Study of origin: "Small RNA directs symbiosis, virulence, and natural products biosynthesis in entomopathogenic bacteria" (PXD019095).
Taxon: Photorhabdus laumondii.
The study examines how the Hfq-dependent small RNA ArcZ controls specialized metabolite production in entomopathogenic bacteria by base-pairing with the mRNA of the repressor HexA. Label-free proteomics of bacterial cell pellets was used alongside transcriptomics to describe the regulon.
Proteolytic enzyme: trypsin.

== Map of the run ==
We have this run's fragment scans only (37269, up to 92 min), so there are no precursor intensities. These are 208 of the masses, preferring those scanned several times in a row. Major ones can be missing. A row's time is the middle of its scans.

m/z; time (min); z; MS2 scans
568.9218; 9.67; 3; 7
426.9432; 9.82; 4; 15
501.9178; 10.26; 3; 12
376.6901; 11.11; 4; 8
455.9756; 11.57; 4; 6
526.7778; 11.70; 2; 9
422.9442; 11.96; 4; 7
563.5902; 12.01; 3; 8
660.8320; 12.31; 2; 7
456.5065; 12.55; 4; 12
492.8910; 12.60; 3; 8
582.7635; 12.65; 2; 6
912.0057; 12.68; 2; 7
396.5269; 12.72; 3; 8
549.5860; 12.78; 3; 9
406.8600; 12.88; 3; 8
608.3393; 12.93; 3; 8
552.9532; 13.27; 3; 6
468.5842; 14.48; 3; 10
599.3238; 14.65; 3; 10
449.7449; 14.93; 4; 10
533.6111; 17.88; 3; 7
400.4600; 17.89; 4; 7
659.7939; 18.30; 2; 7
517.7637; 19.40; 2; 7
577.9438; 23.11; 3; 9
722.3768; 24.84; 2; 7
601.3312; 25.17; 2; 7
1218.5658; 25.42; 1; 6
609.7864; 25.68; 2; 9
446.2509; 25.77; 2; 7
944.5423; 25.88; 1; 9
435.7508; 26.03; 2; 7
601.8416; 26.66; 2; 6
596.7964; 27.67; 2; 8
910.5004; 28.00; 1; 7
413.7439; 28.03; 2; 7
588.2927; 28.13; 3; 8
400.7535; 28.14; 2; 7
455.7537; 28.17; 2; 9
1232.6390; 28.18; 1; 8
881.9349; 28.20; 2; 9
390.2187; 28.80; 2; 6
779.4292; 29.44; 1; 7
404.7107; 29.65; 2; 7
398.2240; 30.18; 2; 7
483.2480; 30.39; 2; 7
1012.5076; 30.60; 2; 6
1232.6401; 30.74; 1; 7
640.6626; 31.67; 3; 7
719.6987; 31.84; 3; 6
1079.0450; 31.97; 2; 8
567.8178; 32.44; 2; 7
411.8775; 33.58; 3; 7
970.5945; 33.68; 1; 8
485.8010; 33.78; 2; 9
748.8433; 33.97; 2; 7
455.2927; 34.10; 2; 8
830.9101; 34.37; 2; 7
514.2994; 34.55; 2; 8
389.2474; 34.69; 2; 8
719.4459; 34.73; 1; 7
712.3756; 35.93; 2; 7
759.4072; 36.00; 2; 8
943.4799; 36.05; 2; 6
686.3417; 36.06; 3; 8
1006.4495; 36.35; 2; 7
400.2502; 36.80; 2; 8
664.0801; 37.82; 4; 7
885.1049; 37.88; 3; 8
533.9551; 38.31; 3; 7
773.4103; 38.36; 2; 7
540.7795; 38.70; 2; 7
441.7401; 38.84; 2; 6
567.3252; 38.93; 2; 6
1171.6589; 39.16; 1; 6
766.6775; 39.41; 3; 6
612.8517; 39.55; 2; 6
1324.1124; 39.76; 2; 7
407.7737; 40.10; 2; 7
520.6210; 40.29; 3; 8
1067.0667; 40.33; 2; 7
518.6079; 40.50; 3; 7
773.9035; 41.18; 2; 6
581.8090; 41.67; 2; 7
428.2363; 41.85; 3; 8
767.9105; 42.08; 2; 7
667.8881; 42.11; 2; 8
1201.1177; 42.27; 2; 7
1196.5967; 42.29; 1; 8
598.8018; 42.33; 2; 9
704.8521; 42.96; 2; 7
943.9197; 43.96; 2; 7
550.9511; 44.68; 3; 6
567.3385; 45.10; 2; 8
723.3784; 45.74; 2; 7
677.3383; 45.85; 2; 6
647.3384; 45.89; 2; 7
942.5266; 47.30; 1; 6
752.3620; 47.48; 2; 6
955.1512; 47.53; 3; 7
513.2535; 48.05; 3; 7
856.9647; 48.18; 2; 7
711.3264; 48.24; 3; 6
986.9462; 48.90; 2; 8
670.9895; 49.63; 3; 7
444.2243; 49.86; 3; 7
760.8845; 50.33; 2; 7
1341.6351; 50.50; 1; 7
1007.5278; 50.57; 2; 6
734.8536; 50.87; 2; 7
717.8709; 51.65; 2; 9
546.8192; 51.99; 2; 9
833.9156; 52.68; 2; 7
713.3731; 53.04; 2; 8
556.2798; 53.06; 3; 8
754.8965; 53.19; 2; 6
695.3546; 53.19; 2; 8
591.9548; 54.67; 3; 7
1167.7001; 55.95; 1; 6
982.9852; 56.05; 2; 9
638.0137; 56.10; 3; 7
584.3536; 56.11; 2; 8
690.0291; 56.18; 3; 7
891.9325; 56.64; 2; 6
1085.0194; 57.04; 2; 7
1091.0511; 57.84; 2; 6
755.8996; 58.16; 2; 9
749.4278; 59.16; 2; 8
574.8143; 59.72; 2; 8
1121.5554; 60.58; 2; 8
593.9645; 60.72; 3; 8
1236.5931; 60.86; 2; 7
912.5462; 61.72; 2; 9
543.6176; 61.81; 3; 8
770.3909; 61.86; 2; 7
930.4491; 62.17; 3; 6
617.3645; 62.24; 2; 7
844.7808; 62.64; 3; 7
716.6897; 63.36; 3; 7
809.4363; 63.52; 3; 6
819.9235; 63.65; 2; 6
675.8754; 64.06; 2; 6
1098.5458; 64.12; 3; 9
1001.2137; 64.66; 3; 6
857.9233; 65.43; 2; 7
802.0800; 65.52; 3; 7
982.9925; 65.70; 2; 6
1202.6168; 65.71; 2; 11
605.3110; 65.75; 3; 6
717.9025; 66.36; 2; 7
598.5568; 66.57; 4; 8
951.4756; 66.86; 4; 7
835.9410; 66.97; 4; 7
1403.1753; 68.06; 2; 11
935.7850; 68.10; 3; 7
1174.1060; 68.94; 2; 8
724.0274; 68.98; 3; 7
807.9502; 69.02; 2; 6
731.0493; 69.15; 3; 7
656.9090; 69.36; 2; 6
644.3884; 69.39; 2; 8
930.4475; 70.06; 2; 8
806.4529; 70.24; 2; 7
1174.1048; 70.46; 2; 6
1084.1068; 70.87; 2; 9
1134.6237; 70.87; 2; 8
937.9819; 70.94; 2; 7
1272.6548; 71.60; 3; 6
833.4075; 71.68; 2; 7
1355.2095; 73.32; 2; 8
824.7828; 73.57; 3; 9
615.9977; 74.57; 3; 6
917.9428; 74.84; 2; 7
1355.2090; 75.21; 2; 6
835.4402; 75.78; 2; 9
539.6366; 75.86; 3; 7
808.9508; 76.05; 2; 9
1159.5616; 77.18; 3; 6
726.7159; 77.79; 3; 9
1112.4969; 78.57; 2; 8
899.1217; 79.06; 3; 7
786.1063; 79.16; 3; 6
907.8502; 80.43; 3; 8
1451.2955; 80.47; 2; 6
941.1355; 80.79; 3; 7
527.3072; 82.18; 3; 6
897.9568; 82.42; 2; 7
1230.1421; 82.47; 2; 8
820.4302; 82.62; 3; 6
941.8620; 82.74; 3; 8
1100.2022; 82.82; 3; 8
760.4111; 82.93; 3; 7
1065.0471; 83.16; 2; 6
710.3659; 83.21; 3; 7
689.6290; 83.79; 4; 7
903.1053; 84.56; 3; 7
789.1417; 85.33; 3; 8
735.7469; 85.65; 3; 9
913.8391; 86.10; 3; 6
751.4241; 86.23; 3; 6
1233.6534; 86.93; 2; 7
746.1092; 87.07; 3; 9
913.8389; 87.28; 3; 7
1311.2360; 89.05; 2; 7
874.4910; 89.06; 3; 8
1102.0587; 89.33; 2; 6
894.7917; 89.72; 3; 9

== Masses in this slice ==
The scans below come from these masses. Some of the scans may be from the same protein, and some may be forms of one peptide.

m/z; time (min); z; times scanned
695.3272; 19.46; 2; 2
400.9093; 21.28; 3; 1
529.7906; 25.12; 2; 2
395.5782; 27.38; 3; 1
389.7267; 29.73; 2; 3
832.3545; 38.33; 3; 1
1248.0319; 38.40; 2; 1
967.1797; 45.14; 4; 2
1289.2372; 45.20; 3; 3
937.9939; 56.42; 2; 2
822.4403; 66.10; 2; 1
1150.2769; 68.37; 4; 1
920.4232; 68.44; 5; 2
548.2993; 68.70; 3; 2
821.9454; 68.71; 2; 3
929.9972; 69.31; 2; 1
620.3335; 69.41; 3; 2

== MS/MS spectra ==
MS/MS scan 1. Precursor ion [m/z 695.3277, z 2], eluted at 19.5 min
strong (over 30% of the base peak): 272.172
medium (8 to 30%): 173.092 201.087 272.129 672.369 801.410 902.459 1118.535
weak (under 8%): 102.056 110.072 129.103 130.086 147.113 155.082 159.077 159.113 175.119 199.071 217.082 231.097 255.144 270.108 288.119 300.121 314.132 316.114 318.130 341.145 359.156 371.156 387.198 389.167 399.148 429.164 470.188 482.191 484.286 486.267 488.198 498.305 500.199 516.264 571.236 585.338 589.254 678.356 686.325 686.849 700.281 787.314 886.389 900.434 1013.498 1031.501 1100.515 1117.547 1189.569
Top candidate: AEASETESVVDPR
Estimated confidence: secure
Alternatives: none in contention
Ion assignments: 175.119 = y1 | 272.172 = y2 | 387.198 = y3 | 486.267 = y4 | 585.338 = y5 | 672.369 = y6 | 801.410 = y7 | 902.459 = y8 | 1031.501 = y9 | 1118.535 = y10 | 1189.569 = y11 | 201.087 = b2 | 359.156 = b4 | 488.198 = b5 | 255.144 = y2-17 | 1013.498 = y9-18 | 341.145 = b4-18 | 470.188 = b5-18 | 571.236 = b6-18 | 700.281 = b7-18 | 787.314 = b8-18 | 173.092 = a2 | 686.325 = parent-18(2+) | 159.077 = internal AS | 199.071 = internal SE-18 | 217.082 = internal SE | 231.097 = internal ET | 270.108 = internal EAS-18 | 288.119 = internal EAS | 300.121 = internal SET-18 | 318.130 = internal SET | 389.167 = internal ASET | 102.056 = imm(E)

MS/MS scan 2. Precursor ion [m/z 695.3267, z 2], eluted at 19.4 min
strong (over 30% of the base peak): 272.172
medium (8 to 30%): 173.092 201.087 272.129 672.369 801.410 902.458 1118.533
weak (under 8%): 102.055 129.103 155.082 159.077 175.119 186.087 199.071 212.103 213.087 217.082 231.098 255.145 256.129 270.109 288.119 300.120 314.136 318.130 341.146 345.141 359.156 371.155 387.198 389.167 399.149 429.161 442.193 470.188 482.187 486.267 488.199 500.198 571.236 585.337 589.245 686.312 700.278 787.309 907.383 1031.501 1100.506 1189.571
The same precursor as scan 1 and at about the same time. Shared peaks include that scan's y4, y5, y6, y7, y8, y9, y10 and y11.
Top candidate: AEASETESVVDPR
Estimated confidence: secure
Alternatives: none in contention
Ion assignments: 175.119 = y1 | 272.172 = y2 | 387.198 = y3 | 486.267 = y4 | 585.337 = y5 | 672.369 = y6 | 801.410 = y7 | 902.458 = y8 | 1031.501 = y9 | 1118.533 = y10 | 1189.571 = y11 | 201.087 = b2 | 359.156 = b4 | 488.199 = b5 | 589.245 = b6 | 255.145 = y2-17 | 341.146 = b4-18 | 470.188 = b5-18 | 571.236 = b6-18 | 700.278 = b7-18 | 787.309 = b8-18 | 173.092 = a2 | 159.077 = internal AS | 199.071 = internal SE-18 | 213.087 = internal DP | 217.082 = internal SE | 231.098 = internal ET | 270.109 = internal EAS-18 | 288.119 = internal EAS | 300.120 = internal SET-18 | 318.130 = internal SET | 389.167 = internal ASET | 102.055 = imm(E)

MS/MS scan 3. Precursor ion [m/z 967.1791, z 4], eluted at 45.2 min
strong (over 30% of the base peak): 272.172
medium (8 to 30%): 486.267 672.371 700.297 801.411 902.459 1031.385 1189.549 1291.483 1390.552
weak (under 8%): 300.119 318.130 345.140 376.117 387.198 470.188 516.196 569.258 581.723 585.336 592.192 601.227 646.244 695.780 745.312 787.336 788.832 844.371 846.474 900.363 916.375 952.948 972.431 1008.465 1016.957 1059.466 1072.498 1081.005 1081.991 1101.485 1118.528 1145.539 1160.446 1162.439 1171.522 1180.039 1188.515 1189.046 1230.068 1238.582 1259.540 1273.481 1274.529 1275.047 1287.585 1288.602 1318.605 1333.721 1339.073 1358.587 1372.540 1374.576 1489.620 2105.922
Against scan 1, this peptide measures about 2476.05 Da heavier. The peaks in common include scan 1's y2, y3, y4, y5, y6, y7, y8 and y10.
Top candidate: MPDEQVSEDMEVVSEQQNSADKAEASETESVVDPR
Estimated confidence: probable
Alternatives: PMDEQVSEDMEVVSEQQNSADKAEASETESVVDPR (outside chance)
Ion assignments, assuming the first: 272.172 = y2 | 387.198 = y3 | 486.267 = y4 | 585.336 = y5 | 672.371 = y6 | 801.411 = y7 | 902.459 = y8 | 1118.528 = y10 | 1318.605 = y12 | 952.948 = y18(2+) | 1016.957 = y19(2+) | 1081.005 = y20(2+) | 1145.539 = y21(2+) | 1189.046 = y22(2+) | 1238.582 = y23(2+) | 601.227 = b5 | 700.297 = b6 | 787.336 = b7 | 916.375 = b8 | 1031.385 = b9 | 1162.439 = b10 | 1291.483 = b11 | 1390.552 = b12 | 1489.620 = b13 | 1274.529 = b23(2+) | 1339.073 = b24(2+) | 1374.576 = b25(2+) | 1008.465 = y19-17(2+) | 1072.498 = y20-17(2+) | 1180.039 = y22-18(2+) | 1273.481 = b11-18 | 1372.540 = b12-18 | 300.119 = internal SET-18 | 318.130 = internal SET | 345.140 = internal SEQ | 376.117 = internal EDM | 470.188 = internal PDEQ | 569.258 = internal PDEQV | 1189.549 = y22(2+) isotope | 1275.047 = b23(2+) isotope

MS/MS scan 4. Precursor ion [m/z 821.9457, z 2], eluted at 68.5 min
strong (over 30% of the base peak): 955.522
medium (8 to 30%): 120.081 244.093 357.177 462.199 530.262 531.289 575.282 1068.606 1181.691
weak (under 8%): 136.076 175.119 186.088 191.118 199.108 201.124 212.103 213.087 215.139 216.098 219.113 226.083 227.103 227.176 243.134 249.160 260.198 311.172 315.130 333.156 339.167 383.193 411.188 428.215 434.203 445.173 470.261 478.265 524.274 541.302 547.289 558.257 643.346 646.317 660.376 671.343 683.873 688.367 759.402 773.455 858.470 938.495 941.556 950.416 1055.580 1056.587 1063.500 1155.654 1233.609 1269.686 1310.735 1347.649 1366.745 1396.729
Top candidate: FANELLPVIDNLER
Estimated confidence: secure
Alternatives: none in contention
Ion assignments: 175.119 = y1 | 531.289 = y4 | 646.317 = y5 | 759.402 = y6 | 858.470 = y7 | 955.522 = y8 | 478.265 = y8(2+) | 1068.606 = y9 | 1181.691 = y10 | 1310.735 = y11 | 219.113 = b2 | 333.156 = b3 | 462.199 = b4 | 575.282 = b5 | 688.367 = b6 | 938.495 = y8-17 | 445.173 = b4-17 | 558.257 = b5-17 | 671.343 = b6-17 | 191.118 = a2 | 434.203 = a4 | 547.289 = a5 | 660.376 = a6 | 186.088 = internal AN | 215.139 = internal EL-28 | 216.098 = internal NE-28 | 226.083 = internal NE-18 | 227.176 = internal LL | 243.134 = internal EL | 244.093 = internal NE | 315.130 = internal ANE | 339.167 = internal NEL-18 | 357.177 = internal NEL | 428.215 = internal ANEL | 470.261 = internal NELL | 120.081 = imm(F)

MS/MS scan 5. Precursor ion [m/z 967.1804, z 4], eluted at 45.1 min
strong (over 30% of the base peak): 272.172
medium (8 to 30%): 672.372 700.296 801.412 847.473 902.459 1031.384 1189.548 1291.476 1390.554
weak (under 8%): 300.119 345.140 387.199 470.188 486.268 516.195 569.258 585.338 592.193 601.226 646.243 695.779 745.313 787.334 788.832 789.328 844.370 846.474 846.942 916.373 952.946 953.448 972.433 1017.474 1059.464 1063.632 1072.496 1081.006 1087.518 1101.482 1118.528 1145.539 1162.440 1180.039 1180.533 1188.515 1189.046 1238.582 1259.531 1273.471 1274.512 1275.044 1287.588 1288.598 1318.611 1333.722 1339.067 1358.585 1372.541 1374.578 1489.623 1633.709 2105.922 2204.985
Same precursor as scan 3 and at about the same time. The peaks in common include that scan's y8, y10, y12, y18(2+), y20(2+), y21(2+), y22(2+) and y23(2+).
Top candidate: MPDEQVSEDMEVVSEQQNSADKAEASETESVVDPR
Estimated confidence: probable
Alternatives: none in contention
Ion assignments: 272.172 = y2 | 387.199 = y3 | 486.268 = y4 | 585.338 = y5 | 672.372 = y6 | 801.412 = y7 | 902.459 = y8 | 1118.528 = y10 | 1318.611 = y12 | 952.946 = y18(2+) | 1081.006 = y20(2+) | 1145.539 = y21(2+) | 1189.046 = y22(2+) | 1238.582 = y23(2+) | 601.226 = b5 | 700.296 = b6 | 787.334 = b7 | 916.373 = b8 | 1031.384 = b9 | 1162.440 = b10 | 1291.476 = b11 | 1390.554 = b12 | 1489.623 = b13 | 1339.067 = b24(2+) | 1374.578 = b25(2+) | 1072.496 = y20-17(2+) | 1180.039 = y22-18(2+) | 1180.533 = y22-17(2+) | 1273.471 = b11-18 | 1372.541 = b12-18 | 345.140 = internal SEQ | 470.188 = internal PDEQ | 569.258 = internal PDEQV | 953.448 = y18(2+) isotope | 1189.548 = y22(2+) isotope

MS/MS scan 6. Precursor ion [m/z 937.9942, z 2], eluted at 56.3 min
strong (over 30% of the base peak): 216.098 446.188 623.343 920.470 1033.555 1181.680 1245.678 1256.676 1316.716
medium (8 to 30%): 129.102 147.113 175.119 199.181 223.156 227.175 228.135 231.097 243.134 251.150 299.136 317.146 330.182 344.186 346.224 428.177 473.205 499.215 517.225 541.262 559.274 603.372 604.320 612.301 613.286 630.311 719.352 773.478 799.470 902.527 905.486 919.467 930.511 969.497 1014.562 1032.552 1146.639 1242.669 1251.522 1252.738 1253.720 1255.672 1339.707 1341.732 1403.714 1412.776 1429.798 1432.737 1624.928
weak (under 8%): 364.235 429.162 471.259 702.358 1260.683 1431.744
Top candidate: TNTEIAPM[+15.9949]VEGIELTLK
Estimated confidence: secure
Alternatives: none in contention
Ion assignments: 147.113 = y1 | 603.372 = y5 | 773.478 = y7 | 902.527 = y8 | 1245.678 = y11 | 623.343 = y11(2+) | 1316.716 = y12 | 1429.798 = y13 | 216.098 = b2 | 317.146 = b3 | 446.188 = b4 | 559.274 = b5 | 630.311 = b6 | 129.102 = y1-18 | 1181.680 = y11-64 | 1412.776 = y13-17 | 299.136 = b3-18 | 428.177 = b4-18 | 429.162 = b4-17 | 541.262 = b5-18 | 612.301 = b6-18 | 613.286 = b6-17 | 231.097 = internal TE | 243.134 = internal EI | 344.186 = internal TEI | 473.205 = internal PM[+15.9949]VE

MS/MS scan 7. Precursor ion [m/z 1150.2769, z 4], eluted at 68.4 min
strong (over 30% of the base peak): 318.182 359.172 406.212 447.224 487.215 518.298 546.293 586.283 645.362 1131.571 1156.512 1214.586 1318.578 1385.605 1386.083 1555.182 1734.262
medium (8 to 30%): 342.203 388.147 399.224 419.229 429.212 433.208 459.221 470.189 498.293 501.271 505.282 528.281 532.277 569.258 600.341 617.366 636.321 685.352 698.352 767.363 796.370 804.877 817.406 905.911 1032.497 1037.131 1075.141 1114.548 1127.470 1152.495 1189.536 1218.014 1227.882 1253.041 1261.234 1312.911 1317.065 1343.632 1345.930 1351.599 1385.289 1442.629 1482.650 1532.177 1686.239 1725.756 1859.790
Top candidate: FGIEVVGDTNVPFNPEIHQAMTMMESDQHEPNHVMMVMQK
Estimated confidence: secure
Alternatives: none in contention
Ion assignments: 406.212 = y3 | 505.282 = y4 | 636.321 = y5 | 767.363 = y6 | 1214.586 = y10 | 1343.632 = y11 | 804.877 = y13(2+) | 905.911 = y15(2+) | 1253.041 = y21(2+) | 1317.065 = y22(2+) | 1385.605 = y23(2+) | 1555.182 = y26(2+) | 1037.131 = y26(3+) | 1075.141 = y27(3+) | 1734.262 = y29(2+) | 1156.512 = y29(3+) | 1189.536 = y30(3+) | 1261.234 = y32(3+) | 1318.578 = y34(3+) | 1351.599 = y35(3+) | 318.182 = b3 | 447.224 = b4 | 546.293 = b5 | 645.362 = b6 | 817.406 = b8 | 1032.497 = b10 | 1131.571 = b11 | 796.370 = y13-17(2+) | 1725.756 = y29-17(2+) | 429.212 = b4-18 | 528.281 = b5-18 | 1114.548 = b11-17 | 419.229 = a4 | 518.298 = a5 | 617.366 = a6 | 342.203 = internal IEV | 359.172 = internal PFN | 388.147 = internal GDTN | 399.224 = internal GIEV | 698.352 = internal PFNPEI

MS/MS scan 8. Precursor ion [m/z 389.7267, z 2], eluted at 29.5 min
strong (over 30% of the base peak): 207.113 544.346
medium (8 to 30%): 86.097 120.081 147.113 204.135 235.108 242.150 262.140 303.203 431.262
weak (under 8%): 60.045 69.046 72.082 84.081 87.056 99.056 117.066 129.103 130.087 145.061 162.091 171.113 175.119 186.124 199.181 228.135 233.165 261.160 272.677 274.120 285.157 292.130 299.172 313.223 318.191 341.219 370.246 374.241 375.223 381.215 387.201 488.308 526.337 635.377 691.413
Top candidate: SFLGAVGK
Estimated confidence: secure
Alternatives: none in contention
Ion assignments: 147.113 = y1 | 204.135 = y2 | 303.203 = y3 | 374.241 = y4 | 431.262 = y5 | 544.346 = y6 | 272.677 = y6(2+) | 691.413 = y7 | 235.108 = b2 | 129.103 = y1-18 | 130.087 = y1-17 | 186.124 = y2-18 | 387.201 = b4-18 | 60.045 = a1 | 207.113 = a2 | 381.215 = parent-17(2+) | 171.113 = internal LG | 228.135 = internal GAV | 233.165 = internal FL-28 | 242.150 = internal LGA | 261.160 = internal FL | 285.157 = internal GAVG | 341.219 = internal LGAV | 72.082 = imm(V) | 84.081 = imm(K-17) | 86.097 = imm(L/I) | 120.081 = imm(F)
Another precursor seems to contribute: GSFLIDK (2+), giving 145.061 = b2 | 262.140 = y2 | 292.130 = b3 | 375.223 = y3 | 488.308 = y4 | 635.377 = y5

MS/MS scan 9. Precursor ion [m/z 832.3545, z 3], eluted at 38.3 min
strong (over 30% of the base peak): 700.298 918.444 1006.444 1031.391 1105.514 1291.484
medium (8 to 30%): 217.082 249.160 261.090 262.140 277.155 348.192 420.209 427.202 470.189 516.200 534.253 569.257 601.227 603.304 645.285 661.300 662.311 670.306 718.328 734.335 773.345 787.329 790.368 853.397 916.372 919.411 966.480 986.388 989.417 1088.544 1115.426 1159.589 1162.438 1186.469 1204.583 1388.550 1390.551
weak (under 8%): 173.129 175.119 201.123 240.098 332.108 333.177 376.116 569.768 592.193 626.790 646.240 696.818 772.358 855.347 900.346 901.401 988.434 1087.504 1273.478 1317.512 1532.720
Compared with scan 3, the neutral mass is about 1370.65 Da lighter. The peaks in common include scan 3's b5, b6, b7, b8, b9, b10, b11 and b12.
Top candidate: MPDEQVSEDMEVVSEQQNSADK
Estimated confidence: secure
Alternatives: none in contention
Ion assignments: 262.140 = y2 | 333.177 = y3 | 420.209 = y4 | 534.253 = y5 | 662.311 = y6 | 790.368 = y7 | 919.411 = y8 | 1006.444 = y9 | 1105.514 = y10 | 1204.583 = y11 | 601.227 = b5 | 700.298 = b6 | 787.329 = b7 | 916.372 = b8 | 1031.391 = b9 | 1162.438 = b10 | 1291.484 = b11 | 1390.551 = b12 | 645.285 = y6-17 | 772.358 = y7-18 | 773.345 = y7-17 | 901.401 = y8-18 | 988.434 = y9-18 | 989.417 = y9-17 | 1087.504 = y10-18 | 1273.478 = b11-18 | 217.082 = internal SE | 261.090 = internal ME | 332.108 = internal SED | 376.116 = internal EDM | 470.189 = internal PDEQ | 569.257 = internal PDEQV

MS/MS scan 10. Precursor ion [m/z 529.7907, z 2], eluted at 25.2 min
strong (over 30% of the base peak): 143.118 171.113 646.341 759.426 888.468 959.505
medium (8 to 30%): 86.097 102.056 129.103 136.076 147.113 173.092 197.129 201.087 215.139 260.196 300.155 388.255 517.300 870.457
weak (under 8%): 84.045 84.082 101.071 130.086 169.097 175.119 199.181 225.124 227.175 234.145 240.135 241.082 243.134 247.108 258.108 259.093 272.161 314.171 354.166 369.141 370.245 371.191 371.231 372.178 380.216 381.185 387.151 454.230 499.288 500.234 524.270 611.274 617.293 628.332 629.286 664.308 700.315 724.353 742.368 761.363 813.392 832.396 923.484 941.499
Top candidate: VAELEEQLK
Estimated confidence: secure
Alternatives: none in contention
Ion assignments: 147.113 = y1 | 260.196 = y2 | 388.255 = y3 | 517.300 = y4 | 646.341 = y5 | 759.426 = y6 | 380.216 = y6(2+) | 888.468 = y7 | 959.505 = y8 | 171.113 = b2 | 300.155 = b3 | 129.103 = y1-18 | 130.086 = y1-17 | 370.245 = y3-18 | 371.231 = y3-17 | 499.288 = y4-18 | 628.332 = y5-18 | 870.457 = y7-18 | 941.499 = y8-18 | 524.270 = b5-18 | 143.118 = a2 | 272.161 = a3 | 173.092 = internal AE-28 | 201.087 = internal AE | 215.139 = internal EL-28 | 225.124 = internal EL-18 | 241.082 = internal EE-18 | 243.134 = internal EL | 258.108 = internal EQ | 259.093 = internal EE | 314.171 = internal AEL | 354.166 = internal ELE-18 | 369.141 = internal EEQ-18 | 371.191 = internal EQL | 372.178 = internal ELE | 387.151 = internal EEQ | 500.234 = internal LEEQ | 84.045 = imm(E-18) | 84.082 = imm(K-17) | 86.097 = imm(L/I) | 101.071 = imm(Q) | 102.056 = imm(E)

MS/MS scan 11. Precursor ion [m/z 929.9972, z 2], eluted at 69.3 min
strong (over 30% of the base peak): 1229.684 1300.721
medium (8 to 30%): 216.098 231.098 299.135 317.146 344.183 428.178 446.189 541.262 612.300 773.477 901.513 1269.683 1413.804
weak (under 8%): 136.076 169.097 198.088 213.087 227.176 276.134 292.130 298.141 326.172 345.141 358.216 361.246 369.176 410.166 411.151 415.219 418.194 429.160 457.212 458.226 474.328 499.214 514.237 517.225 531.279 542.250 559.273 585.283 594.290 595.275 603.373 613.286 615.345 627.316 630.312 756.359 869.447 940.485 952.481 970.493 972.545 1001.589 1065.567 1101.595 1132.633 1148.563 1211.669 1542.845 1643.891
Compared with scan 6, the neutral mass is about 15.99 Da lighter. Recurring here: scan 6's b2, b3, b4, b5, b6, y5 and y7. Shifted by that mass, divided by the ion's charge: scan 6's y11 to 1229.684, y11(2+) to 615.345, y12 to 1300.721, y13 to 1413.804.
Top candidate: TNTEIAPMVEGIELTLK
Estimated confidence: secure
Alternatives: none in contention
Ion assignments: 361.246 = y3 | 474.328 = y4 | 603.373 = y5 | 773.477 = y7 | 1001.589 = y9 | 1132.633 = y10 | 1229.684 = y11 | 615.345 = y11(2+) | 1300.721 = y12 | 1413.804 = y13 | 1542.845 = y14 | 1643.891 = y15 | 216.098 = b2 | 317.146 = b3 | 446.189 = b4 | 559.273 = b5 | 630.312 = b6 | 1211.669 = y11-18 | 198.088 = b2-18 | 299.135 = b3-18 | 428.178 = b4-18 | 429.160 = b4-17 | 541.262 = b5-18 | 542.250 = b5-17 | 612.300 = b6-18 | 613.286 = b6-17 | 418.194 = a4 | 531.279 = a5 | 169.097 = internal AP | 213.087 = internal TE-18 | 231.098 = internal TE | 326.172 = internal TEI-18 | 344.183 = internal TEI | 345.141 = internal NTE | 415.219 = internal TEIA | 457.212 = internal PMVE | 458.226 = internal NTEI | 514.237 = internal PMVEG | 627.316 = internal PMVEGI

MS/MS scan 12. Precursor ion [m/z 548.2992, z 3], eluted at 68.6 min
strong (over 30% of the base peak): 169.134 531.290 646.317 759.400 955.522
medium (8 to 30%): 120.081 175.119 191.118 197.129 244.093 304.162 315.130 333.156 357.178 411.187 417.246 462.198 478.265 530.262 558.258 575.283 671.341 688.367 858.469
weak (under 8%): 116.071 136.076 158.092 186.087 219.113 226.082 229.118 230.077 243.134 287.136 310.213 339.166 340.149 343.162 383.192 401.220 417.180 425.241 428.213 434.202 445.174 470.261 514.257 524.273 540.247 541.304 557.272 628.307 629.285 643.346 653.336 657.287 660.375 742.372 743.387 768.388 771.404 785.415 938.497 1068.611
Same neutral mass as scan 4, in a different charge state and at about the same time. The peaks in common include that scan's y1, y4, y5, y6, y7, y8, y8(2+) and y9.
Top candidate: FANELLPVIDNLER
Estimated confidence: secure
Alternatives: none in contention
Ion assignments: 175.119 = y1 | 304.162 = y2 | 417.246 = y3 | 531.290 = y4 | 646.317 = y5 | 759.400 = y6 | 858.469 = y7 | 955.522 = y8 | 478.265 = y8(2+) | 1068.611 = y9 | 219.113 = b2 | 333.156 = b3 | 462.198 = b4 | 575.283 = b5 | 688.367 = b6 | 785.415 = b7 | 158.092 = y1-17 | 287.136 = y2-17 | 628.307 = y5-18 | 629.285 = y5-17 | 742.372 = y6-17 | 938.497 = y8-17 | 445.174 = b4-17 | 557.272 = b5-18 | 558.258 = b5-17 | 671.341 = b6-17 | 768.388 = b7-17 | 191.118 = a2 | 434.202 = a4 | 660.375 = a6 | 169.134 = internal PV-28 | 186.087 = internal AN | 197.129 = internal PV | 226.082 = internal NE-18 | 229.118 = internal ID | 230.077 = internal DN | 243.134 = internal EL | 244.093 = internal NE | 310.213 = internal LPV | 315.130 = internal ANE | 339.166 = internal NEL-18 | 343.162 = internal IDN | 357.178 = internal NEL | 425.241 = internal PVID | 428.213 = internal ANEL | 470.261 = internal NELL | 120.081 = imm(F) | 743.387 = y6-17 isotope

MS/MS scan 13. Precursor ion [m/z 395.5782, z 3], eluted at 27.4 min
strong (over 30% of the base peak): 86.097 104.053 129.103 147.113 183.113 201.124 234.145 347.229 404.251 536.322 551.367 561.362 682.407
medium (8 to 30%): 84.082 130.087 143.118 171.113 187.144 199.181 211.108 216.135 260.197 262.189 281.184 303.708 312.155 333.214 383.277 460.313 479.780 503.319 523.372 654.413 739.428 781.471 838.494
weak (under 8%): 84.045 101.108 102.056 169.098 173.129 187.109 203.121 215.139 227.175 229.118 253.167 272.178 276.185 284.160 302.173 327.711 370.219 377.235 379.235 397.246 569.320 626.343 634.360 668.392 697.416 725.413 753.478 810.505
Top candidate: LLRPAMVAVSK
Estimated confidence: secure
Alternatives: none in contention
Ion assignments: 147.113 = y1 | 234.145 = y2 | 333.214 = y3 | 404.251 = y4 | 503.319 = y5 | 634.360 = y6 | 479.780 = y9(2+) | 536.322 = y10(2+) | 227.175 = b2 | 383.277 = b3 | 551.367 = b5 | 276.185 = b5(2+) | 682.407 = b6 | 781.471 = b7 | 129.103 = y1-18 | 130.087 = y1-17 | 216.135 = y2-18 | 199.181 = a2 | 523.372 = a5 | 654.413 = a6 | 753.478 = a7 | 143.118 = internal VA-28 | 169.098 = internal PA | 171.113 = internal VA | 187.109 = internal VS | 569.320 = internal PAMVAV | 84.082 = imm(K-17) | 86.097 = imm(L/I) | 101.108 = imm(K) | 104.053 = imm(M)

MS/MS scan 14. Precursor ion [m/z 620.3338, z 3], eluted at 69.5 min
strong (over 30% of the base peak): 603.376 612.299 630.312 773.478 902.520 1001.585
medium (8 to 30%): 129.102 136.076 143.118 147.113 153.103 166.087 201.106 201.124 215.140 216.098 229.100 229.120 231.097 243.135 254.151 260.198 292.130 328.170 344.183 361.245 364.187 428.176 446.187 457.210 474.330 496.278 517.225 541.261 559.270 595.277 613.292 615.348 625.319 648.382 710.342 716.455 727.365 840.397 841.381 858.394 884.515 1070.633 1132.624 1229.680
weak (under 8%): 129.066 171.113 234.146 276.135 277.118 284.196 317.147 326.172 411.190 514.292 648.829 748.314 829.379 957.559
The same neutral mass as scan 11, at another charge and at about the same time. The peaks in common include scan 11's y3, y4, y5, y7, y9, y10, y11 and y11(2+).
Top candidate: TNTEIAPMVEGIELTLK
Estimated confidence: secure
Alternatives: none in contention
Ion assignments: 147.113 = y1 | 260.198 = y2 | 361.245 = y3 | 474.330 = y4 | 603.376 = y5 | 716.455 = y6 | 773.478 = y7 | 902.520 = y8 | 1001.585 = y9 | 1132.624 = y10 | 1229.680 = y11 | 615.348 = y11(2+) | 216.098 = b2 | 317.147 = b3 | 446.187 = b4 | 559.270 = b5 | 630.312 = b6 | 727.365 = b7 | 858.394 = b8 | 129.102 = y1-18 | 884.515 = y8-18 | 428.176 = b4-18 | 541.261 = b5-18 | 612.299 = b6-18 | 613.292 = b6-17 | 710.342 = b7-17 | 840.397 = b8-18 | 841.381 = b8-17 | 143.118 = internal GI-28 | 171.113 = internal GI | 201.106 = internal PM-28 | 201.124 = internal VE-28 | 215.140 = internal LT | 229.100 = internal PM | 229.120 = internal VE | 231.097 = internal TE | 243.135 = internal EI | 326.172 = internal TEI-18 | 328.170 = internal PMV | 344.183 = internal TEI | 457.210 = internal PMVE

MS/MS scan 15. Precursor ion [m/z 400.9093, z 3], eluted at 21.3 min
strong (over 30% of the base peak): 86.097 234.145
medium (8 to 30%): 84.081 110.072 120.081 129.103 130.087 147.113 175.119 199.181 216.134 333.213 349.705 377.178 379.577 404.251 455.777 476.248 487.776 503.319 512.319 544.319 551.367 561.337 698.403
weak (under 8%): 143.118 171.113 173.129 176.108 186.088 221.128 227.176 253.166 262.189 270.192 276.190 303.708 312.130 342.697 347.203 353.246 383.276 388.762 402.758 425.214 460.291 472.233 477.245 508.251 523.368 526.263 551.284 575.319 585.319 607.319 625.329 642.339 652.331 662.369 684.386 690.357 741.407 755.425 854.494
Against scan 13, this peptide measures about 15.99 Da heavier. The peaks in common include that scan's b3, b5, b5(2+), y1, y2, y3, y4 and y5. Moved by the same mass, divided by the ion's charge: scan 13's b6 to 698.403, y9(2+) to 487.776, y10(2+) to 544.319.
Top candidate: LLRPAM[+15.9949]VAVSK
Estimated confidence: secure
Alternatives: none in contention
Ion assignments: 147.113 = y1 | 234.145 = y2 | 333.213 = y3 | 404.251 = y4 | 503.319 = y5 | 487.776 = y9(2+) | 544.319 = y10(2+) | 227.176 = b2 | 383.276 = b3 | 551.367 = b5 | 276.190 = b5(2+) | 698.403 = b6 | 349.705 = b6(2+) | 129.103 = y1-18 | 130.087 = y1-17 | 216.134 = y2-18 | 455.777 = y9-64(2+) | 512.319 = y10-64(2+) | 199.181 = a2 | 523.368 = a5 | 379.577 = parent-64(3+) | 143.118 = internal VA-28 | 171.113 = internal VA | 270.192 = internal LR | 472.233 = internal RPAM[+15.9949] | 84.081 = imm(K-17) | 86.097 = imm(L/I)
Another precursor seems to contribute: SSHITVVVSDR (3+), giving 175.119 = y1 | 312.130 = b3 | 377.178 = y3 | 425.214 = b4 | 476.248 = y4 | 526.263 = b5 | 575.319 = y5 | 625.329 = b6

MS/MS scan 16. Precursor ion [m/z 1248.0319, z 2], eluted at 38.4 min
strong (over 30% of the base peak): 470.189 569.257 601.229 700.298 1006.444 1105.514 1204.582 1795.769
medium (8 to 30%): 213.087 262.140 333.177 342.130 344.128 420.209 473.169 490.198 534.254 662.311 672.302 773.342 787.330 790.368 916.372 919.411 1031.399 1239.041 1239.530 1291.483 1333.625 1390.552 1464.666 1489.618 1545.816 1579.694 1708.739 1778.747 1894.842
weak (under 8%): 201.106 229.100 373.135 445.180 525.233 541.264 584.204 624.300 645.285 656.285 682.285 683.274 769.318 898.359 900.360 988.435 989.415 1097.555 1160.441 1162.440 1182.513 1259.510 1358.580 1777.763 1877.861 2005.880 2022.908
The same neutral mass as scan 9, in a different charge state and at about the same time. Shared peaks include that scan's y4, y5, y6, y7, y8, y9, y10 and y11.
Top candidate: MPDEQVSEDMEVVSEQQNSADK
Estimated confidence: secure
Alternatives: none in contention
Ion assignments: 262.140 = y2 | 333.177 = y3 | 420.209 = y4 | 534.254 = y5 | 662.311 = y6 | 790.368 = y7 | 919.411 = y8 | 1006.444 = y9 | 1105.514 = y10 | 1204.582 = y11 | 1333.625 = y12 | 1464.666 = y13 | 1579.694 = y14 | 1708.739 = y15 | 1795.769 = y16 | 1894.842 = y17 | 2022.908 = y18 | 1182.513 = y21(2+) | 229.100 = b2 | 344.128 = b3 | 473.169 = b4 | 601.229 = b5 | 700.298 = b6 | 787.330 = b7 | 916.372 = b8 | 1031.399 = b9 | 1162.440 = b10 | 1291.483 = b11 | 1390.552 = b12 | 1489.618 = b13 | 645.285 = y6-17 | 773.342 = y7-17 | 988.435 = y9-18 | 989.415 = y9-17 | 1777.763 = y16-18 | 1778.747 = y16-17 | 2005.880 = y18-17 | 584.204 = b5-17 | 682.285 = b6-18 | 683.274 = b6-17 | 769.318 = b7-18 | 201.106 = a2 | 445.180 = a4 | 672.302 = a6 | 1239.530 = parent-17(2+) | 213.087 = internal PD | 342.130 = internal PDE | 373.135 = internal DEQ | 470.189 = internal PDEQ | 569.257 = internal PDEQV | 656.285 = internal PDEQVS

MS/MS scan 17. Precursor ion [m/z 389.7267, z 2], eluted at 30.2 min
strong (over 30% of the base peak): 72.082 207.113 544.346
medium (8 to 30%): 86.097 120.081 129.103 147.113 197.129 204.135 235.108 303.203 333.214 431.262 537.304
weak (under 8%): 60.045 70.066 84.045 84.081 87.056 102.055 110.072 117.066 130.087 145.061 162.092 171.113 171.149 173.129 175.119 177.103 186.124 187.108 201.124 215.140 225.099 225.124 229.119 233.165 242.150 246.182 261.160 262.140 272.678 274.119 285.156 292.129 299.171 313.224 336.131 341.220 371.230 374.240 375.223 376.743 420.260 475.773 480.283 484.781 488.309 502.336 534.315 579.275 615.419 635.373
The same precursor as scan 8. The peaks in common include that scan's b2, y1, y2, y3, y4, y5, y6 and y6(2+).
Top candidate: SFLGAVGK
Estimated confidence: secure
Alternatives: none in contention
Ion assignments: 147.113 = y1 | 204.135 = y2 | 303.203 = y3 | 374.240 = y4 | 431.262 = y5 | 544.346 = y6 | 272.678 = y6(2+) | 235.108 = b2 | 129.103 = y1-18 | 130.087 = y1-17 | 186.124 = y2-18 | 187.108 = y2-17 | 60.045 = a1 | 207.113 = a2 | 171.113 = internal LG | 233.165 = internal FL-28 | 242.150 = internal LGA | 261.160 = internal FL | 285.156 = internal GAVG | 341.220 = internal LGAV | 72.082 = imm(V) | 84.081 = imm(K-17) | 86.097 = imm(L/I) | 120.081 = imm(F)

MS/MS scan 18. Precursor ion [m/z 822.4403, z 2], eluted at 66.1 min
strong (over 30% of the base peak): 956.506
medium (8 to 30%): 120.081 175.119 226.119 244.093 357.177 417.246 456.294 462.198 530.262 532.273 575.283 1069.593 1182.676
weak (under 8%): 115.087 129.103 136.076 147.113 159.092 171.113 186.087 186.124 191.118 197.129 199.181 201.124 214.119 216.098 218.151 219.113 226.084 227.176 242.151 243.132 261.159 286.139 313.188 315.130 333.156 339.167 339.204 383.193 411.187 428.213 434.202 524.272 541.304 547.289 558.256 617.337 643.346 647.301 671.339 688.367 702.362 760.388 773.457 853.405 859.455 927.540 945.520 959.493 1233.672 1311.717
Against scan 4, this peptide measures about 0.99 Da heavier. The peaks in common include that scan's b2, b3, b4, b5, b6 and y1. Shifted by that mass: scan 4's y4 to 532.273, y5 to 647.301, y6 to 760.388, y7 to 859.455, y8 to 956.506.
Top candidate: FANELLPVIDN[+0.9840]LER
Estimated confidence: secure
Alternatives: none in contention
Ion assignments: 175.119 = y1 | 417.246 = y3 | 532.273 = y4 | 647.301 = y5 | 760.388 = y6 | 859.455 = y7 | 956.506 = y8 | 1069.593 = y9 | 1182.676 = y10 | 1311.717 = y11 | 219.113 = b2 | 333.156 = b3 | 462.198 = b4 | 575.283 = b5 | 688.367 = b6 | 558.256 = b5-17 | 671.339 = b6-17 | 191.118 = a2 | 434.202 = a4 | 547.289 = a5 | 186.087 = internal AN | 197.129 = internal PV | 199.181 = internal LL-28 | 216.098 = internal NE-28 | 226.084 = internal NE-18 | 227.176 = internal LL | 243.132 = internal EL | 244.093 = internal NE | 315.130 = internal ANE | 339.167 = internal NEL-18 | 357.177 = internal NEL | 428.213 = internal ANEL | 120.081 = imm(F)

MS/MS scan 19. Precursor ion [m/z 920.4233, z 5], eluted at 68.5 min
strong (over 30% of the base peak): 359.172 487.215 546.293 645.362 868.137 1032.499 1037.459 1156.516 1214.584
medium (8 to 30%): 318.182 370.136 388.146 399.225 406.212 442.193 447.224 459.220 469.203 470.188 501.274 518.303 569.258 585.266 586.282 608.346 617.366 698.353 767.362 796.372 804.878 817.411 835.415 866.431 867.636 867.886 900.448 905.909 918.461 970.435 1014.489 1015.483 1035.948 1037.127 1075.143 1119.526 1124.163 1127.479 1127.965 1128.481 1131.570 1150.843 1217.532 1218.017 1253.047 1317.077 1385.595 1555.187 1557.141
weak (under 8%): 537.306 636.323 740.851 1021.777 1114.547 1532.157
The same neutral mass as scan 7, at another charge and at about the same time. The peaks in common include that scan's y15(2+), y21(2+), y22(2+), y23(2+), y26(2+), y26(3+), y27(3+) and y29(3+).
Top candidate: FGIEVVGDTNVPFNPEIHQAMTMMESDQHEPNHVMMVMQK
Estimated confidence: secure
Alternatives: none in contention
Ion assignments: 406.212 = y3 | 636.323 = y5 | 767.362 = y6 | 866.431 = y7 | 1214.584 = y10 | 740.851 = y12(2+) | 804.878 = y13(2+) | 905.909 = y15(2+) | 970.435 = y16(2+) | 1035.948 = y17(2+) | 1253.047 = y21(2+) | 1317.077 = y22(2+) | 1385.595 = y23(2+) | 1555.187 = y26(2+) | 1037.127 = y26(3+) | 1075.143 = y27(3+) | 1124.163 = y28(3+) | 1156.516 = y29(3+) | 318.182 = b3 | 447.224 = b4 | 546.293 = b5 | 645.362 = b6 | 817.411 = b8 | 918.461 = b9 | 1032.499 = b10 | 1131.570 = b11 | 796.372 = y13-17(2+) | 900.448 = b9-18 | 1014.489 = b10-18 | 1015.483 = b10-17 | 1114.547 = b11-17 | 518.303 = a5 | 617.366 = a6 | 359.172 = internal PFN | 388.146 = internal GDTN | 399.225 = internal GIEV | 585.266 = internal PFNPE | 698.353 = internal PFNPEI | 1037.459 = y26(3+) isotope

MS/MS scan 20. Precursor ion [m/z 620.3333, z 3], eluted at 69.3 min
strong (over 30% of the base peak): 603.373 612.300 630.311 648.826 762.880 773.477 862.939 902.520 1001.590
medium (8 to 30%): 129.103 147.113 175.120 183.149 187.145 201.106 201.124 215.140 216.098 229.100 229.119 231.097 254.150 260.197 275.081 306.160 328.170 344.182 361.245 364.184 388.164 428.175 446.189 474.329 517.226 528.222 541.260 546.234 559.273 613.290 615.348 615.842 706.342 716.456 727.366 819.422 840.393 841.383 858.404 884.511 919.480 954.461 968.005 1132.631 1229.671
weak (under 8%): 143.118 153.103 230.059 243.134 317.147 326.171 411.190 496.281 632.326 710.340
The same precursor as scan 14 and at about the same time. Recurring here: scan 14's y4, y5, y6, y7, y8, y9, y10 and y11(2+).
Top candidate: TNTEIAPMVEGIELTLK
Estimated confidence: secure
Alternatives: none in contention
Ion assignments: 147.113 = y1 | 260.197 = y2 | 361.245 = y3 | 474.329 = y4 | 603.373 = y5 | 716.456 = y6 | 773.477 = y7 | 902.520 = y8 | 1001.590 = y9 | 1132.631 = y10 | 615.348 = y11(2+) | 216.098 = b2 | 317.147 = b3 | 446.189 = b4 | 559.273 = b5 | 630.311 = b6 | 727.366 = b7 | 858.404 = b8 | 129.103 = y1-18 | 884.511 = y8-18 | 428.175 = b4-18 | 541.260 = b5-18 | 612.300 = b6-18 | 613.290 = b6-17 | 710.340 = b7-17 | 840.393 = b8-18 | 841.383 = b8-17 | 187.145 = internal LT-28 | 201.106 = internal PM-28 | 201.124 = internal VE-28 | 215.140 = internal LT | 229.100 = internal PM | 229.119 = internal VE | 231.097 = internal TE | 243.134 = internal EI | 326.171 = internal TEI-18 | 328.170 = internal PMV | 344.182 = internal TEI | 615.842 = y11(2+) isotope

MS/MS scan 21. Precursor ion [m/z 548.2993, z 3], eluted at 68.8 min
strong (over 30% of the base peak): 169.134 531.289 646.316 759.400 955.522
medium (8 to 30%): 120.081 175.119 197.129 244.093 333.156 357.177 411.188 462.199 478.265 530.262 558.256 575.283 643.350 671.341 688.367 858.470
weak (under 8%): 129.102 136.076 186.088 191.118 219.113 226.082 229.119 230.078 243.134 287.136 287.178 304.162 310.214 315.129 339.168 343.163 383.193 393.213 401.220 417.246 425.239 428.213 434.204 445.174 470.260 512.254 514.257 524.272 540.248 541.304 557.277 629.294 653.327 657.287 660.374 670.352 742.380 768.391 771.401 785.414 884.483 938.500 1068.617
The same precursor as scan 12 and at about the same time. Recurring here: scan 12's y2, y3, y4, y5, y6, y7, y8 and y8(2+).
Top candidate: FANELLPVIDNLER
Estimated confidence: secure
Alternatives: none in contention
Ion assignments: 175.119 = y1 | 304.162 = y2 | 417.246 = y3 | 531.289 = y4 | 646.316 = y5 | 759.400 = y6 | 858.470 = y7 | 955.522 = y8 | 478.265 = y8(2+) | 219.113 = b2 | 333.156 = b3 | 462.199 = b4 | 575.283 = b5 | 688.367 = b6 | 785.414 = b7 | 884.483 = b8 | 287.136 = y2-17 | 629.294 = y5-17 | 742.380 = y6-17 | 938.500 = y8-17 | 445.174 = b4-17 | 557.277 = b5-18 | 558.256 = b5-17 | 670.352 = b6-18 | 671.341 = b6-17 | 768.391 = b7-17 | 191.118 = a2 | 434.204 = a4 | 660.374 = a6 | 169.134 = internal PV-28 | 186.088 = internal AN | 197.129 = internal PV | 226.082 = internal NE-18 | 229.119 = internal ID | 230.078 = internal DN | 243.134 = internal EL | 244.093 = internal NE | 310.214 = internal LPV | 315.129 = internal ANE | 339.168 = internal NEL-18 | 343.163 = internal IDN | 357.177 = internal NEL | 425.239 = internal PVID | 428.213 = internal ANEL | 470.260 = internal NELL | 120.081 = imm(F)

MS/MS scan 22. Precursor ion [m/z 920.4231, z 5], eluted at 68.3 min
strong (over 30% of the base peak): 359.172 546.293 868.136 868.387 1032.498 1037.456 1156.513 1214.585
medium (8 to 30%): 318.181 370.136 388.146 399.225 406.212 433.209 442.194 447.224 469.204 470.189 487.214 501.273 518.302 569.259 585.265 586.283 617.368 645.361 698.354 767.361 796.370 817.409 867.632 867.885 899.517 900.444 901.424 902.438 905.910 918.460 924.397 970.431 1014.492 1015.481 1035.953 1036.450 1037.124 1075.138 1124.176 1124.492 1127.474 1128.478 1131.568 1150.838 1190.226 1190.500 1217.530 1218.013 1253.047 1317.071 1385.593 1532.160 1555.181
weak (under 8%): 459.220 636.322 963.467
The same neutral mass as scan 7, in a different charge state and at about the same time. The peaks in common include that scan's y15(2+), y21(2+), y22(2+), y23(2+), y26(2+), y26(3+), y27(3+) and y29(3+).
Top candidate: FGIEVVGDTNVPFNPEIHQAMTMMESDQHEPNHVMMVMQK
Estimated confidence: secure
Alternatives: none in contention
Ion assignments: 406.212 = y3 | 636.322 = y5 | 767.361 = y6 | 1214.585 = y10 | 905.910 = y15(2+) | 970.431 = y16(2+) | 1035.953 = y17(2+) | 1217.530 = y20(2+) | 1253.047 = y21(2+) | 1317.071 = y22(2+) | 1385.593 = y23(2+) | 1555.181 = y26(2+) | 1037.124 = y26(3+) | 1075.138 = y27(3+) | 1124.176 = y28(3+) | 1156.513 = y29(3+) | 318.181 = b3 | 447.224 = b4 | 546.293 = b5 | 645.361 = b6 | 817.409 = b8 | 918.460 = b9 | 1032.498 = b10 | 1131.568 = b11 | 796.370 = y13-17(2+) | 900.444 = b9-18 | 1014.492 = b10-18 | 1015.481 = b10-17 | 518.302 = a5 | 617.368 = a6 | 359.172 = internal PFN | 388.146 = internal GDTN | 399.225 = internal GIEV | 585.265 = internal PFNPE | 698.354 = internal PFNPEI | 1036.450 = y17(2+) isotope | 1037.456 = y26(3+) isotope | 1124.492 = y28(3+) isotope | 1218.013 = y20(2+) isotope

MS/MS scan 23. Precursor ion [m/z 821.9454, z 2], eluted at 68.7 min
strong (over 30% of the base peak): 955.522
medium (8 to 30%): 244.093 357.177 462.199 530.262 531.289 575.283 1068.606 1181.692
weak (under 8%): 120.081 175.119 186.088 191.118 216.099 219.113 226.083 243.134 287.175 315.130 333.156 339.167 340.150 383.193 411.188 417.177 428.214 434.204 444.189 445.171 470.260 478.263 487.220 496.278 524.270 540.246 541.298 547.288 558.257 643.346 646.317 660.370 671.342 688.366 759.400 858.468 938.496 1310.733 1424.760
Same neutral mass as scan 21, in a different charge state and at about the same time. Recurring here: scan 21's b6, y1, y4, y5, y6, y7, y8 and y8(2+).
Top candidate: FANELLPVIDNLER
Estimated confidence: secure
Alternatives: none in contention
Ion assignments: 175.119 = y1 | 531.289 = y4 | 646.317 = y5 | 759.400 = y6 | 858.468 = y7 | 955.522 = y8 | 478.263 = y8(2+) | 1068.606 = y9 | 1181.692 = y10 | 1310.733 = y11 | 219.113 = b2 | 333.156 = b3 | 462.199 = b4 | 575.283 = b5 | 688.366 = b6 | 938.496 = y8-17 | 444.189 = b4-18 | 445.171 = b4-17 | 558.257 = b5-17 | 671.342 = b6-17 | 191.118 = a2 | 434.204 = a4 | 547.288 = a5 | 660.370 = a6 | 186.088 = internal AN | 216.099 = internal NE-28 | 226.083 = internal NE-18 | 243.134 = internal EL | 244.093 = internal NE | 315.130 = internal ANE | 339.167 = internal NEL-18 | 357.177 = internal NEL | 428.214 = internal ANEL | 470.260 = internal NELL | 120.081 = imm(F)

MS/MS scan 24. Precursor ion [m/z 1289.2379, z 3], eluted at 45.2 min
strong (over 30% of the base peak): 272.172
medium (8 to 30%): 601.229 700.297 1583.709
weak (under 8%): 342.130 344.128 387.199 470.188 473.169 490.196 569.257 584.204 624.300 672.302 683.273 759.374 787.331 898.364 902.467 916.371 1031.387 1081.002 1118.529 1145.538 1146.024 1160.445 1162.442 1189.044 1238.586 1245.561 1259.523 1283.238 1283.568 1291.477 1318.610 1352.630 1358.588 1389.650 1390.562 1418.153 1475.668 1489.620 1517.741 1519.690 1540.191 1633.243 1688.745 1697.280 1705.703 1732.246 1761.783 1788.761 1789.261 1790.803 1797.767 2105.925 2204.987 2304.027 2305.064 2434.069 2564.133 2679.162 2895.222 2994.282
The same neutral mass as scan 5, at another charge and at about the same time. Shared peaks include that scan's y3, y8, y10, y12, y20(2+), y21(2+), y22(2+) and y23(2+).
Top candidate: MPDEQVSEDMEVVSEQQNSADKAEASETESVVDPR
Estimated confidence: secure
Alternatives: none in contention
Ion assignments: 272.172 = y2 | 387.199 = y3 | 902.467 = y8 | 1118.529 = y10 | 1318.610 = y12 | 1389.650 = y13 | 1517.741 = y14 | 759.374 = y14(2+) | 1081.002 = y20(2+) | 1145.538 = y21(2+) | 1189.044 = y22(2+) | 1238.586 = y23(2+) | 1352.630 = y25(2+) | 1475.668 = y27(2+) | 1540.191 = y28(2+) | 1583.709 = y29(2+) | 1633.243 = y30(2+) | 1697.280 = y31(2+) | 1761.783 = y32(2+) | 1245.561 = y34(3+) | 344.128 = b3 | 473.169 = b4 | 601.229 = b5 | 700.297 = b6 | 787.331 = b7 | 916.371 = b8 | 1031.387 = b9 | 1162.442 = b10 | 1291.477 = b11 | 1390.562 = b12 | 1489.620 = b13 | 1705.703 = b15 | 1797.767 = b33(2+) | 1688.745 = y31-17(2+) | 584.204 = b5-17 | 683.273 = b6-17 | 898.364 = b8-18 | 1788.761 = b33-18(2+) | 1789.261 = b33-17(2+) | 672.302 = a6 | 1283.238 = parent-18(3+) | 1283.568 = parent-17(3+) | 342.130 = internal PDE | 470.188 = internal PDEQ | 569.257 = internal PDEQV | 1146.024 = y21(2+) isotope

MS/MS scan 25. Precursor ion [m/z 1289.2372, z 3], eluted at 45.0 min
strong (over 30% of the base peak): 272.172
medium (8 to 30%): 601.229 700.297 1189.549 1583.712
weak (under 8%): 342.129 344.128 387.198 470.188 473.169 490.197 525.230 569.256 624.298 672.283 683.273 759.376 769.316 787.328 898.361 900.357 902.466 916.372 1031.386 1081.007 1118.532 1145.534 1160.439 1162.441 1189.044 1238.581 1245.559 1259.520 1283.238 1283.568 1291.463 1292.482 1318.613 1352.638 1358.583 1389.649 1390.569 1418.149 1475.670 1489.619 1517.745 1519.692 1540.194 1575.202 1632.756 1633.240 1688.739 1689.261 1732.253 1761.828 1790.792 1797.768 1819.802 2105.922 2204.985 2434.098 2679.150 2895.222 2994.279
The same precursor as scan 24 and at about the same time. The peaks in common include scan 24's y22(2+), y23(2+), y25(2+), y27(2+), y28(2+), y29(2+), y30(2+) and y34(3+).
Top candidate: MPDEQVSEDMEVVSEQQNSADKAEASETESVVDPR
Estimated confidence: secure
Alternatives: none in contention
Ion assignments: 272.172 = y2 | 387.198 = y3 | 902.466 = y8 | 1118.532 = y10 | 1318.613 = y12 | 1389.649 = y13 | 1517.745 = y14 | 759.376 = y14(2+) | 1632.756 = y15 | 1081.007 = y20(2+) | 1145.534 = y21(2+) | 1189.044 = y22(2+) | 1238.581 = y23(2+) | 1352.638 = y25(2+) | 1475.670 = y27(2+) | 1540.194 = y28(2+) | 1583.712 = y29(2+) | 1633.240 = y30(2+) | 1245.559 = y34(3+) | 344.128 = b3 | 473.169 = b4 | 601.229 = b5 | 700.297 = b6 | 787.328 = b7 | 916.372 = b8 | 1031.386 = b9 | 1162.441 = b10 | 1291.463 = b11 | 1390.569 = b12 | 1489.619 = b13 | 1797.768 = b33(2+) | 1575.202 = y29-17(2+) | 1688.739 = y31-17(2+) | 683.273 = b6-17 | 769.316 = b7-18 | 898.361 = b8-18 | 1283.238 = parent-18(3+) | 1283.568 = parent-17(3+) | 342.129 = internal PDE | 470.188 = internal PDEQ | 569.256 = internal PDEQV | 1189.549 = y22(2+) isotope | 1292.482 = b11 isotope | 1689.261 = y31-17(2+) isotope

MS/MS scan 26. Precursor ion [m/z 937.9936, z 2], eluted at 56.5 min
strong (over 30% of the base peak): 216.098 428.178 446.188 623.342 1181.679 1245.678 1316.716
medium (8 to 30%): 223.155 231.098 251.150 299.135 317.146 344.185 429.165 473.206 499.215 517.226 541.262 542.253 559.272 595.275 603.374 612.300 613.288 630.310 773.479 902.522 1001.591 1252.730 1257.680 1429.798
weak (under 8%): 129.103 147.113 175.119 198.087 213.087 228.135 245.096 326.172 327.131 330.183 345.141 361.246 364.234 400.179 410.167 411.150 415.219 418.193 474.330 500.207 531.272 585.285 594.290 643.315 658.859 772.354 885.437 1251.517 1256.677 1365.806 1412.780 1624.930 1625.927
The same precursor as scan 6 and at about the same time. Shared peaks include that scan's y1, y5, y7, y8, y11, y11(2+), y12 and y13.
Top candidate: TNTEIAPM[+15.9949]VEGIELTLK
Estimated confidence: secure
Alternatives: none in contention
Ion assignments: 147.113 = y1 | 361.246 = y3 | 474.330 = y4 | 603.374 = y5 | 773.479 = y7 | 902.522 = y8 | 1001.591 = y9 | 1245.678 = y11 | 623.342 = y11(2+) | 1316.716 = y12 | 658.859 = y12(2+) | 1429.798 = y13 | 216.098 = b2 | 317.146 = b3 | 446.188 = b4 | 559.272 = b5 | 630.310 = b6 | 129.103 = y1-18 | 1181.679 = y11-64 | 1252.730 = y12-64 | 1365.806 = y13-64 | 1412.780 = y13-17 | 198.087 = b2-18 | 299.135 = b3-18 | 428.178 = b4-18 | 429.165 = b4-17 | 541.262 = b5-18 | 612.300 = b6-18 | 613.288 = b6-17 | 418.193 = a4 | 531.272 = a5 | 213.087 = internal TE-18 | 231.098 = internal TE | 245.096 = internal PM[+15.9949] | 326.172 = internal TEI-18 | 327.131 = internal NTE-18 | 344.185 = internal TEI | 345.141 = internal NTE | 415.219 = internal TEIA | 473.206 = internal PM[+15.9949]VE | 643.315 = internal PM[+15.9949]VEGI

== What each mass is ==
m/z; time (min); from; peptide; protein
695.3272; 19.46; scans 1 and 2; AEASETESVVDPR; grpE
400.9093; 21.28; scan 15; LLRPAM[+15.9949]VAVSK; grpE
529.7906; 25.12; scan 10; VAELEEQLK; grpE
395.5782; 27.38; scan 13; LLRPAMVAVSK; grpE
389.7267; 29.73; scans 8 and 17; SFLGAVGK; grpE
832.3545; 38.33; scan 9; MPDEQVSEDMEVVSEQQNSADK; grpE
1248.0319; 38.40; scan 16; MPDEQVSEDMEVVSEQQNSADK; grpE
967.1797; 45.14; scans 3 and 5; MPDEQVSEDMEVVSEQQNSADKAEASETESVVDPR; grpE
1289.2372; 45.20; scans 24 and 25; MPDEQVSEDMEVVSEQQNSADKAEASETESVVDPR; grpE
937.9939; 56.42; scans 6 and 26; TNTEIAPM[+15.9949]VEGIELTLK; grpE
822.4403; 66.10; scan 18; FANELLPVIDN[+0.9840]LER; grpE
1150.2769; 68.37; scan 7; FGIEVVGDTNVPFNPEIHQAMTMMESDQHEPNHVMMVMQK; grpE
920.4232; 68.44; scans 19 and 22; FGIEVVGDTNVPFNPEIHQAMTMMESDQHEPNHVMMVMQK; grpE
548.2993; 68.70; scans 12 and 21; FANELLPVIDNLER; grpE
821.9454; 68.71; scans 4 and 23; FANELLPVIDNLER; grpE
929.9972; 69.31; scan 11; TNTEIAPMVEGIELTLK; grpE
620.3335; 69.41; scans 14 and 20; TNTEIAPMVEGIELTLK; grpE

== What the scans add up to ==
- Scans 1, 2, 3, 4, 5, 6, 7, 8, 9, 10, 11, 12, 13, 14, 15, 16, 17, 18, 19, 20, 21, 22, 23, 24, 25 and 26: 9 peptides of Protein GrpE (grpE, Q7N1U7). These scans cover residues 8-51, 90-103, 111-175 and 183-193 of its 193 residues.